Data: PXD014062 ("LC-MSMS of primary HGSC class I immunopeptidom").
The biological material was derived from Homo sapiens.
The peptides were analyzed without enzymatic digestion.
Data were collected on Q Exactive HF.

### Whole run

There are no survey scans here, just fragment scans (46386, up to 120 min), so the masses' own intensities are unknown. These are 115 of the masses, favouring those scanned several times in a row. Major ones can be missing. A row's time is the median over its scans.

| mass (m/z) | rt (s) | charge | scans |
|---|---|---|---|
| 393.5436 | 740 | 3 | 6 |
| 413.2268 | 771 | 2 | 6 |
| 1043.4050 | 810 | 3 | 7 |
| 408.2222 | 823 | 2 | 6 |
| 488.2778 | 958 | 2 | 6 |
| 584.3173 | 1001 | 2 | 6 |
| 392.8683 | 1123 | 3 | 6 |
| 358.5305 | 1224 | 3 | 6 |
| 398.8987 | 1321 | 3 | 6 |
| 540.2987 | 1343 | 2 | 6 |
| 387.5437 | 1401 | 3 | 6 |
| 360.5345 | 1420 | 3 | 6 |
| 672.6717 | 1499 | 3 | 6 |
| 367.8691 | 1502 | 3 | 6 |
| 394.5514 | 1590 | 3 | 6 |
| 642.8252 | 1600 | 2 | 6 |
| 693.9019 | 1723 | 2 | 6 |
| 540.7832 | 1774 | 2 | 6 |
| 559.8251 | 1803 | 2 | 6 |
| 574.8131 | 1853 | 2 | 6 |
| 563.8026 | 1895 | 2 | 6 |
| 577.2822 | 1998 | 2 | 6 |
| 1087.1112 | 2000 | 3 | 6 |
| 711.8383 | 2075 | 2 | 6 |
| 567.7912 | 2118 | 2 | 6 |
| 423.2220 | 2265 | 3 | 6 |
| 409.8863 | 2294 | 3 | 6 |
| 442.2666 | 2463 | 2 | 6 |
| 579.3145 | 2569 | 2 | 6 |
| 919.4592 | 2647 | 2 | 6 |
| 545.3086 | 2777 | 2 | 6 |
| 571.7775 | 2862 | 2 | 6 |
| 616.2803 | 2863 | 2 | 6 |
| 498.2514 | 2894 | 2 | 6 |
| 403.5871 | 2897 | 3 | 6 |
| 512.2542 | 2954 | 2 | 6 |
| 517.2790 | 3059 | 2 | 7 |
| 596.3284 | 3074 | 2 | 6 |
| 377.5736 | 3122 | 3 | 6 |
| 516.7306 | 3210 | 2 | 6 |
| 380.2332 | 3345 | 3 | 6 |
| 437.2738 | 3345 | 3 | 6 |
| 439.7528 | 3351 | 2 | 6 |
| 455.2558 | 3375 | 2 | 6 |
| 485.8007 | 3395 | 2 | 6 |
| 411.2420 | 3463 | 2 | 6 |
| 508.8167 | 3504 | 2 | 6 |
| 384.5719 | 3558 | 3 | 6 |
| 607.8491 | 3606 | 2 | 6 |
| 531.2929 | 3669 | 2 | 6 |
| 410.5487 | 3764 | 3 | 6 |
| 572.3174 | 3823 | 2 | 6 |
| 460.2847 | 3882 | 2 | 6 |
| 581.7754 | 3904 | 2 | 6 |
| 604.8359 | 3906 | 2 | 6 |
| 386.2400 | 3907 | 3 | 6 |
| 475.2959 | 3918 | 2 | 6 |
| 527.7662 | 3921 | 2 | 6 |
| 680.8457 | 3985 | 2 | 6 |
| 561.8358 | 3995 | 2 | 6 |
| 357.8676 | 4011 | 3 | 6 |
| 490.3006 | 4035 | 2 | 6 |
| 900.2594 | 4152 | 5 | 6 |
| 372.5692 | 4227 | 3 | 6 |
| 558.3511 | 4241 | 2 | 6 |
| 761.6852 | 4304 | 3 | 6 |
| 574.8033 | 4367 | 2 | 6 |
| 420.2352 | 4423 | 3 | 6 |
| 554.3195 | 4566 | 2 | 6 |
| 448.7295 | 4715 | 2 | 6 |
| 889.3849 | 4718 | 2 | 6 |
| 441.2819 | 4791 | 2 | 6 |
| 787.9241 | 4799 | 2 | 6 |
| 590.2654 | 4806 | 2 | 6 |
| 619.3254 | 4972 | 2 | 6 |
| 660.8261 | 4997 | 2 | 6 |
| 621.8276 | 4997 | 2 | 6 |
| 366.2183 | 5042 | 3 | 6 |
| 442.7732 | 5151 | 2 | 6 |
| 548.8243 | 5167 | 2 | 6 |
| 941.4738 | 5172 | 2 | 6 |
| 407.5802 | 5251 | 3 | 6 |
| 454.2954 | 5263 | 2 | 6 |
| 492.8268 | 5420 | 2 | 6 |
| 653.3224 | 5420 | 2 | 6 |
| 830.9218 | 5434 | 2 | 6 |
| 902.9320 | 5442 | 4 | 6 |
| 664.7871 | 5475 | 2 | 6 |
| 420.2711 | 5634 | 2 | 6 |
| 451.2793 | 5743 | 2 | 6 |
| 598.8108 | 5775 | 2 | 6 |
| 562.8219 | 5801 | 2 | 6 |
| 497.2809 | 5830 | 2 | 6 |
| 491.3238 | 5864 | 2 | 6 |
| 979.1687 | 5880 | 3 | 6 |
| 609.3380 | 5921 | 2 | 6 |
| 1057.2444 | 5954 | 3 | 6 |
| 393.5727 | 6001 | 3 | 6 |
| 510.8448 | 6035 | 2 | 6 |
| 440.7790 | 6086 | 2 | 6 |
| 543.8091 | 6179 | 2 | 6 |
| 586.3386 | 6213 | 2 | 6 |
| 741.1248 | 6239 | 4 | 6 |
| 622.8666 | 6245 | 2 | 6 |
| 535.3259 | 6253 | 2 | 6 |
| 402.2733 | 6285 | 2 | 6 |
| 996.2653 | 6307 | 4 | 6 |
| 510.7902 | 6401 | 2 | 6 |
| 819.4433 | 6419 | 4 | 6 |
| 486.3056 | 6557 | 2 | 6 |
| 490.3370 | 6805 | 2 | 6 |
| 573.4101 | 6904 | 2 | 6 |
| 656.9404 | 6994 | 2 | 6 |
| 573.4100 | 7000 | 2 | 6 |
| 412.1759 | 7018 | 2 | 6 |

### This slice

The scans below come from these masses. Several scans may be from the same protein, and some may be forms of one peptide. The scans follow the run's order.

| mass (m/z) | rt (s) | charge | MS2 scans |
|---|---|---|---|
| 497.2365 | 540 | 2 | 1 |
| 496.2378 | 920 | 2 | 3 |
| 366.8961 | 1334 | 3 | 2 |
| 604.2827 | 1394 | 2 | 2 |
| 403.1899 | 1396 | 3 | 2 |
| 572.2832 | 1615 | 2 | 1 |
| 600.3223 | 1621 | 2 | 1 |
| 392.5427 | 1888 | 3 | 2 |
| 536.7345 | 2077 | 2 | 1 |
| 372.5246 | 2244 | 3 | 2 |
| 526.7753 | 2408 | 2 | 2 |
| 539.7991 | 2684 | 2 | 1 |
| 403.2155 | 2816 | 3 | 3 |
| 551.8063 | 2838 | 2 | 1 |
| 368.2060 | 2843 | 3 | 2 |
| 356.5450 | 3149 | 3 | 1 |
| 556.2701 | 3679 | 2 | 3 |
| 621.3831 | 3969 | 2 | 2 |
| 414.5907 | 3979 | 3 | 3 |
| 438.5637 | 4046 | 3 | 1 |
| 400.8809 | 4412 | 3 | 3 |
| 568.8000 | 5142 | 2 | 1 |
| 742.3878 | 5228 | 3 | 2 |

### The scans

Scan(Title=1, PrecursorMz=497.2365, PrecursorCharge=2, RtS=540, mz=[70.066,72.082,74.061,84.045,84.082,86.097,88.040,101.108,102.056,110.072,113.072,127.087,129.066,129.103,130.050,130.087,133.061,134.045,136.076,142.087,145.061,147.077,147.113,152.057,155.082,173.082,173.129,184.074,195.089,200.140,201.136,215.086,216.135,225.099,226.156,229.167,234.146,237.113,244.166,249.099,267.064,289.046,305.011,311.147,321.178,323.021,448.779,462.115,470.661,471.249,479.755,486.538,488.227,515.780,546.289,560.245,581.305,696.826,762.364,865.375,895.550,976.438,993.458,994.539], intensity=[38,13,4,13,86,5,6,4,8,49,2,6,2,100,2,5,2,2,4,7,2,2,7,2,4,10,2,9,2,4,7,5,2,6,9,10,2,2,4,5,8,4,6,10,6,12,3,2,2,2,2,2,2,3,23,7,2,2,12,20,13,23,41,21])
Interpreted peaks: 147.113 y1; 234.146 y2; 321.178 y3; 546.289 y5; 762.364 y7; 865.375 y8; 129.103 y1-18; 130.087 y1-17; 216.135 y2-18; 215.086 b2-17; 101.108 a1; 70.066 immonium P; 84.045 immonium E-18; 84.082 immonium K-17; 102.056 immonium E
Peptide: KCSEPQSSK
Conf.: very strong

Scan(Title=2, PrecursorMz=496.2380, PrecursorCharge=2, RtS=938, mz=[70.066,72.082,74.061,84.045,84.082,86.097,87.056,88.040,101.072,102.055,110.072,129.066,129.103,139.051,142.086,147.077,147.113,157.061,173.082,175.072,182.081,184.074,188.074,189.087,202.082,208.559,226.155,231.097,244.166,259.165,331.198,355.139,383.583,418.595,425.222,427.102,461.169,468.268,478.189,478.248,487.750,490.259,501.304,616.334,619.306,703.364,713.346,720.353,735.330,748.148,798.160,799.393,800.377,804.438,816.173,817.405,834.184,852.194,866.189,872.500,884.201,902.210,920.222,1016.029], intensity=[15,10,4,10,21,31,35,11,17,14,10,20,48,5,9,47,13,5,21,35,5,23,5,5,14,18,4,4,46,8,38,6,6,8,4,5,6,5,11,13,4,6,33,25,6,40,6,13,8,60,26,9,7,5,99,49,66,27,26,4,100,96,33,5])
Interpreted peaks: 147.113 y1; 244.166 y2; 331.198 y3; 501.304 y5; 616.334 y6; 703.364 y7; 817.405 y8; 175.072 b2; 129.103 y1-18; 226.155 y2-18; 799.393 y8-18; 800.377 y8-17; 157.061 b2-18; 147.077 a2; 70.066 immonium P; 84.082 immonium K-17; 86.097 immonium L/I; 87.056 immonium N; 88.040 immonium D
Peptide: SSNSDGISPK
Conf.: very strong

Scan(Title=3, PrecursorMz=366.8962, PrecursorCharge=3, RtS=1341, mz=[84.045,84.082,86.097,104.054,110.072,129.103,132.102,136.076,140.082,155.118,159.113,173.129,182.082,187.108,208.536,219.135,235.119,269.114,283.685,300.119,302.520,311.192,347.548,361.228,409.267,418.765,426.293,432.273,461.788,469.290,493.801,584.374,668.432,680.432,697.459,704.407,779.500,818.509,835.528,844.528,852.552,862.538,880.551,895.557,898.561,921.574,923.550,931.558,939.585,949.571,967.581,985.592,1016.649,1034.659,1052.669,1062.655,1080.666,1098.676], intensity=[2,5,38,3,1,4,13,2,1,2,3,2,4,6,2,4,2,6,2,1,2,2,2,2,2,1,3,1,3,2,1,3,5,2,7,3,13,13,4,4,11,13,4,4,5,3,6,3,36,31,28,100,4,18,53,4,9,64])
Interpreted peaks: none
Peptide: unassigned

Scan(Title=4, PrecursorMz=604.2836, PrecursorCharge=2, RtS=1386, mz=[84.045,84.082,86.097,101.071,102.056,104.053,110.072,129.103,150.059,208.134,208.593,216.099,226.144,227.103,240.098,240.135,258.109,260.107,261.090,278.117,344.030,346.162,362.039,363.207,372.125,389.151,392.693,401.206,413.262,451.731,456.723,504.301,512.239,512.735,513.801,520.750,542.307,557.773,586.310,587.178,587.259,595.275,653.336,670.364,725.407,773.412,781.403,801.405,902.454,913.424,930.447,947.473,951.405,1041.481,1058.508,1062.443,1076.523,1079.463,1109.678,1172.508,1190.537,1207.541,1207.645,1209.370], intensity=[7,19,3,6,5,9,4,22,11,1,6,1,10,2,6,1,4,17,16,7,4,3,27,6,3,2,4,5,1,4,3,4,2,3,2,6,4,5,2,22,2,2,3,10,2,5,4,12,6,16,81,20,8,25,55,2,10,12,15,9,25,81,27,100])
Interpreted peaks: 150.059 y1; 278.117 y2; 951.405 y7; 1079.463 y8; 413.262 b3; 542.307 b4; 670.364 b5; 801.405 b6; 401.206 b6^2; 930.447 b7; 1058.508 b8; 260.107 y2-18; 261.090 y2-17; 389.151 y3-18; 1062.443 y8-17; 240.135 b2-17; 653.336 b5-17; 392.693 b6-17^2; 913.424 b7-17; 456.723 b7-18^2; 1041.481 b8-17; 520.750 b8-18^2; 773.412 a6; 902.454 a7; 595.275 precursor-18^2; 84.045 immonium E-18; 84.082 immonium K-17; 101.071 immonium Q; 102.056 immonium E; 104.053 immonium M
Peptide: KQREQMEQM
Conf.: very strong

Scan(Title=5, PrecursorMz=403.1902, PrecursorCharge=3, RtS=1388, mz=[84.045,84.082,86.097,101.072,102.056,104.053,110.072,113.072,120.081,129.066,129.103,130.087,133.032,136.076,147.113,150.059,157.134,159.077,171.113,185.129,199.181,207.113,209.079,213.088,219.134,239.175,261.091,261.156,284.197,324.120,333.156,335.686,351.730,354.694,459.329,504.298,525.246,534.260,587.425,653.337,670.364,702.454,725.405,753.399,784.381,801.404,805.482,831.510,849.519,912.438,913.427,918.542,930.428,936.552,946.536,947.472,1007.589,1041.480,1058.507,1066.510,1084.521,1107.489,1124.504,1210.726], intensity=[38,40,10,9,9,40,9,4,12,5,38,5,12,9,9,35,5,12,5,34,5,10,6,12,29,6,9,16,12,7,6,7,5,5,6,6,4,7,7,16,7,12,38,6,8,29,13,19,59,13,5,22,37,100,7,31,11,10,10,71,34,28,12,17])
The same neutral mass as scan 4, in a different charge state and at about the same time. Recurring here: scan 4's b5, b6, b8 and y1.
Interpreted peaks: 150.059 y1; 670.364 b5; 335.686 b5^2; 801.404 b6; 1058.507 b8; 261.091 y2-17; 653.337 b5-17; 784.381 b6-17; 912.438 b7-18; 913.427 b7-17; 1041.480 b8-17; 84.045 immonium E-18; 84.082 immonium K-17; 101.072 immonium Q; 102.056 immonium E; 104.053 immonium M
Peptide: KQREQMEQM
Conf.: very strong

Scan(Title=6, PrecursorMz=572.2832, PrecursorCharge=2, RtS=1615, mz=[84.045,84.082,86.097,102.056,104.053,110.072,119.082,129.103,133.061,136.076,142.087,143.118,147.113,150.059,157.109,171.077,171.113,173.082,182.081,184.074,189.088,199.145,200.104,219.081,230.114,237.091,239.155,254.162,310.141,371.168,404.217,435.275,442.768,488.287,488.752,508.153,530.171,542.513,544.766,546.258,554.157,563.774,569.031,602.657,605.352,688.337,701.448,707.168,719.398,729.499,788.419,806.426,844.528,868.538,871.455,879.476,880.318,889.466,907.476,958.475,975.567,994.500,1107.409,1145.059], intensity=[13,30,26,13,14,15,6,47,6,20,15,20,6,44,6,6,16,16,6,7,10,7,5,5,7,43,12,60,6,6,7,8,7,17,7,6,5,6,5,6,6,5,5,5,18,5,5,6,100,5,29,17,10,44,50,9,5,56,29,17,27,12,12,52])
Interpreted peaks: 150.059 y1; 237.091 y2; 254.162 b2; 605.352 b5; 719.398 b6; 806.426 b7; 907.476 b8; 994.500 b9; 219.081 y2-18; 788.419 b7-18; 889.466 b8-18; 488.752 b9-18^2; 879.476 a8; 563.774 precursor-17^2; 171.077 internal-ST-18; 189.088 internal-ST; 86.097 immonium L/I; 104.053 immonium M; 110.072 immonium H
Peptide: RPHTLNSTSM
Conf.: very strong

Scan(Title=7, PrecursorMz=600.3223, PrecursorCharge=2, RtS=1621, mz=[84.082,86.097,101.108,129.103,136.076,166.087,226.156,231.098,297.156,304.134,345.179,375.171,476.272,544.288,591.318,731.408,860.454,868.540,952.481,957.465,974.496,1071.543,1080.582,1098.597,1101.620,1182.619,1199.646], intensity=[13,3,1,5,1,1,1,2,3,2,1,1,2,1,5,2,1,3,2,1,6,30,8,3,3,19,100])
Interpreted peaks: 731.408 y6; 860.454 y7; 974.496 y8; 1071.543 y9; 226.156 b2; 476.272 b8^2; 1080.582 b9; 231.098 y2-18; 957.465 y8-17; 101.108 a1; 591.318 precursor-18^2; 1199.646 precursor; 84.082 immonium K-17; 86.097 immonium L/I
Peptide: KPNENRLVET
Conf.: very strong

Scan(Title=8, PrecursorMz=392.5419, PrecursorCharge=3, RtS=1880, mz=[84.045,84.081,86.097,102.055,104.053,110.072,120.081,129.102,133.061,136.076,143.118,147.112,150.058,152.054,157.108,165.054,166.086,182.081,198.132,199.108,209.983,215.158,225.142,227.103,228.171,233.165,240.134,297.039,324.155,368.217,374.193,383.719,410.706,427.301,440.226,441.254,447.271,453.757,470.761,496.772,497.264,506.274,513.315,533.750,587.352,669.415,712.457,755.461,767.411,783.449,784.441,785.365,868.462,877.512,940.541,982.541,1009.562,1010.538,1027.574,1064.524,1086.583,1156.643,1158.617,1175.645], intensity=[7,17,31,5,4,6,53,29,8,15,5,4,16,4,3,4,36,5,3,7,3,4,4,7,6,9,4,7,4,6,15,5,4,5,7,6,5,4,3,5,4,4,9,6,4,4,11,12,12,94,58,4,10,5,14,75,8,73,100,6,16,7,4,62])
Interpreted peaks: 166.086 y1; 513.315 b4; 669.415 b5; 784.441 b6; 441.254 b7^2; 1010.538 b8; 767.411 b6-17; 383.719 b6-18^2; 496.772 b8-18^2; 497.264 b8-17^2; 982.541 a8; 84.045 immonium E-18; 84.081 immonium K-17; 86.097 immonium L/I; 102.055 immonium E; 120.081 immonium F
Peptide: RLKDRDPEF
Conf.: strong

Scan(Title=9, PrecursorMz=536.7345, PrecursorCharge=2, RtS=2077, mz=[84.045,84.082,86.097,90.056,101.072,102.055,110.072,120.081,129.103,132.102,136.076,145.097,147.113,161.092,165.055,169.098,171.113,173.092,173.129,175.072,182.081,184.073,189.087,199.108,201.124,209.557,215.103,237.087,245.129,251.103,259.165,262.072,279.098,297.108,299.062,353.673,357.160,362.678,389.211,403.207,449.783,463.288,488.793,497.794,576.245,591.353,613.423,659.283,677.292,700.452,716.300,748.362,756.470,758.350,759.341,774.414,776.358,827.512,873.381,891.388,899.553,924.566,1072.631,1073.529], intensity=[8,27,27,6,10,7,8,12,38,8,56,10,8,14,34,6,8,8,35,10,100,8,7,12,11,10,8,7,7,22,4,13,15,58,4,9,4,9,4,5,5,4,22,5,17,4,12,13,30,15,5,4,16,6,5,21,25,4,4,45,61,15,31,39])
Interpreted peaks: 182.081 y1; 297.108 y2; 576.245 b5; 677.292 b6; 776.358 b7; 891.388 b8; 279.098 y2-18; 357.160 b3-17; 659.283 b6-18; 758.350 b7-18; 759.341 b7-17; 873.381 b8-18; 748.362 a7; 84.082 immonium K-17; 136.076 immonium Y
Peptide: KMNSDTVDY
Conf.: very strong

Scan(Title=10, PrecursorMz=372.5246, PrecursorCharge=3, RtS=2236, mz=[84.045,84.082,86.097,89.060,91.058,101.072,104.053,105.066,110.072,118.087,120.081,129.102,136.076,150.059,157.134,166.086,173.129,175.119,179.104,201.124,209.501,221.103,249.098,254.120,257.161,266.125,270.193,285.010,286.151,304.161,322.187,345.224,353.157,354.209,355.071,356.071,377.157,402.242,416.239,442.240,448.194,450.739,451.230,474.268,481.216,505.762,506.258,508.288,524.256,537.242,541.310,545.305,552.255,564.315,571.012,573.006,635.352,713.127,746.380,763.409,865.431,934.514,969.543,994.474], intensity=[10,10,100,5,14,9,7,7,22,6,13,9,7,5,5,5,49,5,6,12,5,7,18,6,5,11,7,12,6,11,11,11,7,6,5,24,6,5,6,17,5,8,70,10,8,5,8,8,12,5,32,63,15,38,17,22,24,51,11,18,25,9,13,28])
Interpreted peaks: 166.086 y1; 322.187 y2; 451.230 y3; 564.315 y4; 635.352 y5; 763.409 y6; 450.739 y7^2; 353.157 b3; 481.216 b4; 552.255 b5; 746.380 y6-17; 505.762 y8-18^2; 506.258 y8-17^2; 524.256 a5; 84.045 immonium E-18; 86.097 immonium L/I; 101.072 immonium Q; 110.072 immonium H; 120.081 immonium F
Peptide: SQHQAIERF
Conf.: very strong

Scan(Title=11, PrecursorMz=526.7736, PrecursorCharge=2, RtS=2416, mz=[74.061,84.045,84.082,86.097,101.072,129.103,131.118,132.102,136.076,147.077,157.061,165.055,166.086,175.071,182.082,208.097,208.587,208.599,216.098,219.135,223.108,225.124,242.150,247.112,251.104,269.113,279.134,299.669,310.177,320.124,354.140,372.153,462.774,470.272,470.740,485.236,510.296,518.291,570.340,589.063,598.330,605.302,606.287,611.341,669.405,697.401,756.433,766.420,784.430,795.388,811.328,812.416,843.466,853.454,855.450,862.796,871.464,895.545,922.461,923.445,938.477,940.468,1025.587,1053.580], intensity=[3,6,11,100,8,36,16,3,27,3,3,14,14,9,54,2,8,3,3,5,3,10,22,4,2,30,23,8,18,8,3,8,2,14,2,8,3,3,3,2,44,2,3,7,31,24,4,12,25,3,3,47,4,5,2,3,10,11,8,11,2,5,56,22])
Interpreted peaks: 182.082 y1; 269.113 y2; 470.272 b4; 598.330 b5; 299.669 b5^2; 697.401 b6; 784.430 b7; 871.464 b8; 251.104 y2-18; 766.420 b7-18; 853.454 b8-18; 570.340 a5; 669.405 a6; 756.433 a7; 843.466 a8; 147.077 internal-SS-28; 157.061 internal-SS-18; 175.071 internal-SS; 84.045 immonium E-18; 86.097 immonium L/I; 101.072 immonium Q; 136.076 immonium Y
Peptide: RLAEQVSSY
Conf.: strong

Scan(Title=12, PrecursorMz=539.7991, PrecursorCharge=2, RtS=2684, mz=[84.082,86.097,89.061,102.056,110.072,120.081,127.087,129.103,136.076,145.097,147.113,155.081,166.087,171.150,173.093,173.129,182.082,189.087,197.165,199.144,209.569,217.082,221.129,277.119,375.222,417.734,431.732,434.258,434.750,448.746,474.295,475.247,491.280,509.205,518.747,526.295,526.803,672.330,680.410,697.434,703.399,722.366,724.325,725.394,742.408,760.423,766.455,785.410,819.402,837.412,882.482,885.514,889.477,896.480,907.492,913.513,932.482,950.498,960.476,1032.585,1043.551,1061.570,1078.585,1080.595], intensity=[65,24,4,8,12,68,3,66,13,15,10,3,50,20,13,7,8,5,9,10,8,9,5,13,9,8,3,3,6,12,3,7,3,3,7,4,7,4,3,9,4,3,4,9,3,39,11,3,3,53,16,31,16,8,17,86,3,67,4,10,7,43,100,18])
Interpreted peaks: 166.087 y1; 724.325 y6; 837.412 y7; 950.498 y8; 697.434 b6; 913.513 b8; 277.119 y2-18; 819.402 y7-18; 932.482 y8-18; 680.410 b6-17; 766.455 b7-18; 896.480 b8-17; 448.746 b8-17^2; 885.514 a8; 1078.585 precursor; 84.082 immonium K-17; 86.097 immonium L/I; 102.056 immonium E; 120.081 immonium F
Peptide: KLIRGESEF
Conf.: very strong

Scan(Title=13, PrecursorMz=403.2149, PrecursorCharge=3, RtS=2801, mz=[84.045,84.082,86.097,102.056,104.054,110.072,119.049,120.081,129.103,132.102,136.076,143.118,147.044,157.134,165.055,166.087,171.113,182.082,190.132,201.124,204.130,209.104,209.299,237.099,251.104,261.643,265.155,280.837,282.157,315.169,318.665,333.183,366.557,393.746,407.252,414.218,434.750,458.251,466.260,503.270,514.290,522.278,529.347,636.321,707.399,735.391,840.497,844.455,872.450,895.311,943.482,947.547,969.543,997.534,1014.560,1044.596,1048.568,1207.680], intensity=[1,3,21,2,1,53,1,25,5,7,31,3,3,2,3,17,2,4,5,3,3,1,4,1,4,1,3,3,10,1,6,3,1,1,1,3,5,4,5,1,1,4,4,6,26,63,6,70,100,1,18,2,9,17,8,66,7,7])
Interpreted peaks: 166.087 y1; 265.155 y2; 407.252 b3; 204.130 b3^2; 522.278 b4; 261.643 b4^2; 636.321 b5; 318.665 b5^2; 735.391 b6; 872.450 b7; 943.482 b8; 707.399 a6; 844.455 a7; 143.118 internal-AV-28; 171.113 internal-AV; 209.104 internal-HA; 86.097 immonium L/I; 110.072 immonium H; 120.081 immonium F
Peptide: RLHDNVHAVF
Conf.: very strong

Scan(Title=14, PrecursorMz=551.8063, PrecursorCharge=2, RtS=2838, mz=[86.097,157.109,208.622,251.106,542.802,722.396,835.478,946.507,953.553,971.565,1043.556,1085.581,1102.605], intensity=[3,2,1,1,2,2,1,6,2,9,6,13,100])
Interpreted peaks: 251.106 y2; 946.507 y8; 953.553 b8; 722.396 b6-17; 835.478 b7-17; 542.802 precursor-18^2; 1102.605 precursor; 86.097 immonium L/I
Peptide: RPLSREITM
Conf.: strong

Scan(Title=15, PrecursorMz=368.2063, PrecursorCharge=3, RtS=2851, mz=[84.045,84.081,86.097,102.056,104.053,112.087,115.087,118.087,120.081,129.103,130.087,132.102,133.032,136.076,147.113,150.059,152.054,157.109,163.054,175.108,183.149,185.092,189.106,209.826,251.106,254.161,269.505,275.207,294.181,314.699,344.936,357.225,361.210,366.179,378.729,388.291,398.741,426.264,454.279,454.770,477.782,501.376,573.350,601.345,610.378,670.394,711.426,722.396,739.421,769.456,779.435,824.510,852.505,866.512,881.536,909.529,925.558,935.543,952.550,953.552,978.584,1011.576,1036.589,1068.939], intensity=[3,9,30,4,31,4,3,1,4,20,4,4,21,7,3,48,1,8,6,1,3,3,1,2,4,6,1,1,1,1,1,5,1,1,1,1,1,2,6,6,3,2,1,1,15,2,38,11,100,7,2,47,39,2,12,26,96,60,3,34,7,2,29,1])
Interpreted peaks: 150.059 y1; 251.106 y2; 254.161 b2; 454.279 b4; 610.378 b5; 739.421 b6; 852.505 b7; 953.552 b8; 722.396 b6-17; 361.210 b6-18^2; 935.543 b8-18; 711.426 a6; 824.510 a7; 925.558 a8; 357.225 internal-LSR; 84.045 immonium E-18; 86.097 immonium L/I; 102.056 immonium E; 104.053 immonium M; 112.087 immonium R-17
Peptide: RPLSREITM
Conf.: very strong

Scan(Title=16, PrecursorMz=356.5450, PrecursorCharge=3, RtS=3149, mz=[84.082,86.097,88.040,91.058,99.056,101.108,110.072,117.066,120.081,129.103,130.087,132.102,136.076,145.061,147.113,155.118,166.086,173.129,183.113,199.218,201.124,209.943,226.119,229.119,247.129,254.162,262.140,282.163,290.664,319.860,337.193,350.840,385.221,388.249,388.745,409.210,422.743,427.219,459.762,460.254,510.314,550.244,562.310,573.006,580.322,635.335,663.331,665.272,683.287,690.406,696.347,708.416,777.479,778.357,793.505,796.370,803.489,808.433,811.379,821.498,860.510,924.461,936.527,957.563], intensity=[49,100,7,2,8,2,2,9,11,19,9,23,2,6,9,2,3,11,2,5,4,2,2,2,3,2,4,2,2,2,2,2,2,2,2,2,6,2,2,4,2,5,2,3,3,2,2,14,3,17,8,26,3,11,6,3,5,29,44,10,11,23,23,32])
Interpreted peaks: 132.102 y1; 247.129 y2; 510.314 b4; 708.416 b6; 821.498 b7; 936.527 b8; 229.119 y2-18; 690.406 b6-18; 803.489 b7-18; 459.762 b8-18^2; 460.254 b8-17^2; 101.108 a1; 793.505 a7; 427.219 internal-PTID; 580.322 internal-PRQPT; 84.082 immonium K-17; 86.097 immonium L/I; 88.040 immonium D
Peptide: KPRQPTIDL
Conf.: very strong

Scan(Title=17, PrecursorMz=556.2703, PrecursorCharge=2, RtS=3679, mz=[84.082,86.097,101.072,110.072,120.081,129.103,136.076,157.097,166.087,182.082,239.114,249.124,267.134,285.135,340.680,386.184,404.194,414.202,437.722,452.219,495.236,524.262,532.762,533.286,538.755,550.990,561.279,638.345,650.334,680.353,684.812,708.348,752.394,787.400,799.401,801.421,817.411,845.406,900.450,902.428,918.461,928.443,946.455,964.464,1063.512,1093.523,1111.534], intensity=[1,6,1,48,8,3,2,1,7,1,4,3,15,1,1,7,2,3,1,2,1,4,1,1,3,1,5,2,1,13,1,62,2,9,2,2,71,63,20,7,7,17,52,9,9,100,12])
Interpreted peaks: 166.087 y1; 267.134 y2; 404.194 y3; 561.279 b5; 708.348 b6; 845.406 b7; 946.455 b8; 249.124 y2-18; 386.184 y3-18; 414.202 b7-18^2; 928.443 b8-18; 157.097 a2; 533.286 a5; 680.353 a6; 817.411 a7; 918.461 a8; 1111.534 precursor; 239.114 internal-HT; 285.135 internal-FH; 524.262 internal-RGYF; 110.072 immonium H; 120.081 immonium F; 136.076 immonium Y
Peptide: SPRGYFHTF
Conf.: very strong

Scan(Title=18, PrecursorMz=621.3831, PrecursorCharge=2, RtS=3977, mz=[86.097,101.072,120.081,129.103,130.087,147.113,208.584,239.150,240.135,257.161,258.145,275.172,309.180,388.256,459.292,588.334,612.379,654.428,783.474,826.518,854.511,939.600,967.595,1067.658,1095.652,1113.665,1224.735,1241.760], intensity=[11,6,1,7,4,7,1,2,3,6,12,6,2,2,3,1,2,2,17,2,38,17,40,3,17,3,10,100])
Interpreted peaks: 147.113 y1; 275.172 y2; 388.256 y3; 459.292 y4; 588.334 y5; 654.428 b6; 783.474 b7; 854.511 b8; 967.595 b9; 1095.652 b10; 129.103 y1-18; 130.087 y1-17; 257.161 y2-18; 258.145 y2-17; 826.518 a8; 939.600 a9; 1067.658 a10; 612.379 precursor-18^2; 1241.760 precursor; 86.097 immonium L/I; 101.072 immonium Q
Peptide: ATIRVLEAIQK
Conf.: very strong

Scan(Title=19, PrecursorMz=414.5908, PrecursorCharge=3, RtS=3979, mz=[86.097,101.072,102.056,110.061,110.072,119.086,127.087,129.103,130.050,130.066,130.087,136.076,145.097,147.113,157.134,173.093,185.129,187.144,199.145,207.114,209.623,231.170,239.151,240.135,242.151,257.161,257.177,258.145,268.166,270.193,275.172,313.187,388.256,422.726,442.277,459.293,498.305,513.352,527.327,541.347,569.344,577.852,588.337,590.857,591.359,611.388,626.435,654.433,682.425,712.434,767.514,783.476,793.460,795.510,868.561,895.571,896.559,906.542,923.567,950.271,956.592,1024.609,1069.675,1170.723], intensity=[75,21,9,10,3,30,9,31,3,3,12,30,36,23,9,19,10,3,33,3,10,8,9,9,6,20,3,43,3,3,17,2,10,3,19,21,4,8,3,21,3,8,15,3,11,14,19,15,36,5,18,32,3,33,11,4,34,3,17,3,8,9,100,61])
Same neutral mass as scan 18, at another charge and at about the same time. Recurring here: that scan's b6, b7, y1, y2, y3, y4 and y5.
Interpreted peaks: 147.113 y1; 275.172 y2; 388.256 y3; 459.293 y4; 588.337 y5; 956.592 y8; 1069.675 y9; 1170.723 y10; 173.093 b2; 442.277 b4; 541.347 b5; 654.433 b6; 783.476 b7; 129.103 y1-18; 130.087 y1-17; 257.161 y2-18; 258.145 y2-17; 268.166 b3-18; 145.097 a2; 513.352 a5; 626.435 a6; 157.134 internal-AI-28; 185.129 internal-AI; 242.151 internal-IQ; 270.193 internal-IR; 313.187 internal-AIQ; 498.305 internal-RVLE; 86.097 immonium L/I; 101.072 immonium Q; 102.056 immonium E
Peptide: ATIRVLEAIQK
Conf.: very strong

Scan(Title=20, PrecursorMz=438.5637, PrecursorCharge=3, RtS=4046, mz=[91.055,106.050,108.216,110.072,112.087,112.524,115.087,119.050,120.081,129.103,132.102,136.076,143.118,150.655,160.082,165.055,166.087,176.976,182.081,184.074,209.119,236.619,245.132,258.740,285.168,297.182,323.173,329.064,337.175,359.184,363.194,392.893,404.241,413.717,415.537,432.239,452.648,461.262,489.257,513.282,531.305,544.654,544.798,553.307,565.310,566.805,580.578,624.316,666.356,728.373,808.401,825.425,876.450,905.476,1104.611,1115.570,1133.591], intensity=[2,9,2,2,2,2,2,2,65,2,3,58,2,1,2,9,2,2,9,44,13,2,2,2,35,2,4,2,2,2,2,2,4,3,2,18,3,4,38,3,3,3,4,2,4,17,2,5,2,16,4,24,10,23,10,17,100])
Interpreted peaks: 182.081 y1; 565.310 y4; 728.373 y5; 825.425 y6; 285.168 b2; 432.239 b3; 489.257 b4; 245.132 b4^2; 905.476 b7; 566.805 b9^2; 808.401 y6-17; 236.619 b4-17^2; 1115.570 b9-17; 404.241 a3; 461.262 a4; 112.087 immonium R-17; 120.081 immonium F; 136.076 immonium Y
Peptide: RQFGPYRLNY
Conf.: very strong

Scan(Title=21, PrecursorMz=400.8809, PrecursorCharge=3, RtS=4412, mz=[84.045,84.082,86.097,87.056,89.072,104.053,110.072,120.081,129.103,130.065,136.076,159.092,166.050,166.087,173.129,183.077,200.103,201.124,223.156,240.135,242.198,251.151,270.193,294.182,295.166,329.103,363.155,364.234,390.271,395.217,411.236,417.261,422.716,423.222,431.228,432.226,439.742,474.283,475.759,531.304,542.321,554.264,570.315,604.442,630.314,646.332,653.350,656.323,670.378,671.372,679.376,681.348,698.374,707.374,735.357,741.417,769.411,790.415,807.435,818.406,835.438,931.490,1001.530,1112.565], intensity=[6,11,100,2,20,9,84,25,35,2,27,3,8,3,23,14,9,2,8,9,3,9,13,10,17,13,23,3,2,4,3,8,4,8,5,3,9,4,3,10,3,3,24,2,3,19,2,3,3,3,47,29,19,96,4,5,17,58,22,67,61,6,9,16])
Interpreted peaks: 295.166 y2; 432.226 y3; 1001.530 y7; 200.103 b2; 656.323 b5; 769.411 b6; 1112.565 y8-17; 183.077 b2-17; 741.417 a6; 364.234 internal-LHI; 570.315 internal-NRWL; 84.045 immonium Q-17; 86.097 immonium L/I; 87.056 immonium N; 110.072 immonium H; 136.076 immonium Y; 159.092 immonium W
Peptide: AQNRWLHIY
Conf.: strong

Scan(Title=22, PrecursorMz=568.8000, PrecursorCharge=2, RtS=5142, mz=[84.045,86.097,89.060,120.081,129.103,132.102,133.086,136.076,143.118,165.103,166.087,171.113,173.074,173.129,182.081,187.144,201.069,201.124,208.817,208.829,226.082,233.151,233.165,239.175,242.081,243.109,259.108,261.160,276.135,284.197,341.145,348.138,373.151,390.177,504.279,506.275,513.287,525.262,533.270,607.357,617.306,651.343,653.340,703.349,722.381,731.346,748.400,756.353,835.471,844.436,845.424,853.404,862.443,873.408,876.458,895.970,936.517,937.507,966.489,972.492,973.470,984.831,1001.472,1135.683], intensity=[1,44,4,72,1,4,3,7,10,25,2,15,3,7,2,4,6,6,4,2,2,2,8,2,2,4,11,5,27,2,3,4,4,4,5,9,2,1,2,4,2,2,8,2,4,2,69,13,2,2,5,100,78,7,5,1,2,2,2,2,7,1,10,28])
Interpreted peaks: 506.275 y4; 653.340 y5; 756.353 y6; 853.404 y7; 966.489 y8; 171.113 b2; 284.197 b3; 143.118 a2; 173.074 internal-PC-28; 201.069 internal-PC; 348.138 internal-PCF; 86.097 immonium L/I; 120.081 immonium F; 136.076 immonium Y
Peptide: AVIPCFPYAR
Conf.: very strong

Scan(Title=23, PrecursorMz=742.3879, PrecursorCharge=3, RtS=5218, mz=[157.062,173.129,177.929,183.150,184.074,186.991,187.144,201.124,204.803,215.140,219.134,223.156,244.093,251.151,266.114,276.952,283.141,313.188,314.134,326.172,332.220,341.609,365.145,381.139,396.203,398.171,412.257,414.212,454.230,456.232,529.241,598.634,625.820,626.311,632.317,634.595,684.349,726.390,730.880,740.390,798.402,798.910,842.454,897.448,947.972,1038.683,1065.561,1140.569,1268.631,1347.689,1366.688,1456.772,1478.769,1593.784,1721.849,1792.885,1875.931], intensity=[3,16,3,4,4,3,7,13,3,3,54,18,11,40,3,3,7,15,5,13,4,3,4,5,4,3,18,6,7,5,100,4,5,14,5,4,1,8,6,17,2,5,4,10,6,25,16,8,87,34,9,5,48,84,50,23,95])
Interpreted peaks: 219.134 y2; 332.220 y3; 251.151 b2; 414.212 b3; 529.241 b4; 1140.569 b10; 1268.631 b11; 1478.769 b13; 1593.784 b14; 1721.849 b15; 1792.885 b16; 201.124 y2-18; 396.203 b3-18; 730.880 b13-18^2; 1875.931 b17-18; 223.156 a2; 187.144 internal-TI-28; 215.140 internal-TI; 244.093 internal-DQ; 326.172 internal-PLD; 454.230 internal-DQPL; 626.311 internal-PLDQAT
Peptide: HLYDPKLGTDQPLDQATISL
Conf.: very strong

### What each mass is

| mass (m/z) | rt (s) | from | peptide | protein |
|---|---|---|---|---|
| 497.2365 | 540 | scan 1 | KCSEPQSSK | IL32 |
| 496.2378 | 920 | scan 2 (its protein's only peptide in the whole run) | SSNSDGISPK | ATR (rests on one peptide) |
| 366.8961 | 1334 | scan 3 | no label | - |
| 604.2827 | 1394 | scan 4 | KQREQMEQM | FAM50A |
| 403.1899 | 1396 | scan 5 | KQREQMEQM | FAM50A |
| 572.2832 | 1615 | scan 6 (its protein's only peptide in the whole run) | RPHTLNSTSM | KMT2D (rests on one peptide) |
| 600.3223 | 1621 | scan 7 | KPNENRLVET | NIPBL |
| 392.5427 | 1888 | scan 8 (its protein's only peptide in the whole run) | RLKDRDPEF | NOC2L (rests on one peptide) |
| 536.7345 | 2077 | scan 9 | KMNSDTVDY | NIPBL |
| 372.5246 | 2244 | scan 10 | SQHQAIERF | IL32 |
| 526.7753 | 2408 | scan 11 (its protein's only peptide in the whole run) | RLAEQVSSY | GPALPP1 (rests on one peptide) |
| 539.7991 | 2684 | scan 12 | KLIRGESEF | BUB1 |
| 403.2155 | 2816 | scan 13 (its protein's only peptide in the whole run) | RLHDNVHAVF | RHOD (rests on one peptide) |
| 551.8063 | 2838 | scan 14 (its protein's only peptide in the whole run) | RPLSREITM | NAA35 (rests on one peptide) |
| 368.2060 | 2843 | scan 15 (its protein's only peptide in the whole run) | RPLSREITM | NAA35 (rests on one peptide) |
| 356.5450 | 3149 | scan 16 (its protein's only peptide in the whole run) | KPRQPTIDL | EMSY (rests on one peptide) |
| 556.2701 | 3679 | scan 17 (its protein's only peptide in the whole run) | SPRGYFHTF | WASL (rests on one peptide) |
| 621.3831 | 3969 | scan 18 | ATIRVLEAIQK | SIN3A |
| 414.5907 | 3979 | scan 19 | ATIRVLEAIQK | SIN3A |
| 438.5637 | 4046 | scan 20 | RQFGPYRLNY | WDR46 |
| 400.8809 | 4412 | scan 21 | AQNRWLHIY | WDR46 |
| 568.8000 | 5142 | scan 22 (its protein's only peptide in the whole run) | AVIPCFPYAR | PRPS1 (or a close relative) (rests on one peptide) |
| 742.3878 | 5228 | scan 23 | HLYDPKLGTDQPLDQATISL | CNN1 |

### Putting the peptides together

- Scans 1 and 10: 2 peptides of Interleukin-32 (IL32, P24001). These scans cover residues 63-71 and 226-234 of its 234 residues.
- Scans 7 and 9: 2 peptides of Nipped-B-like protein (NIPBL, Q6KC79). These scans cover residues 624-633 and 1742-1750 of its 2804 residues.
- Scans 20 and 21: 2 peptides of WD repeat-containing protein 46 (WDR46, O15213). These scans cover residues 194-203 and 254-262 of its 610 residues.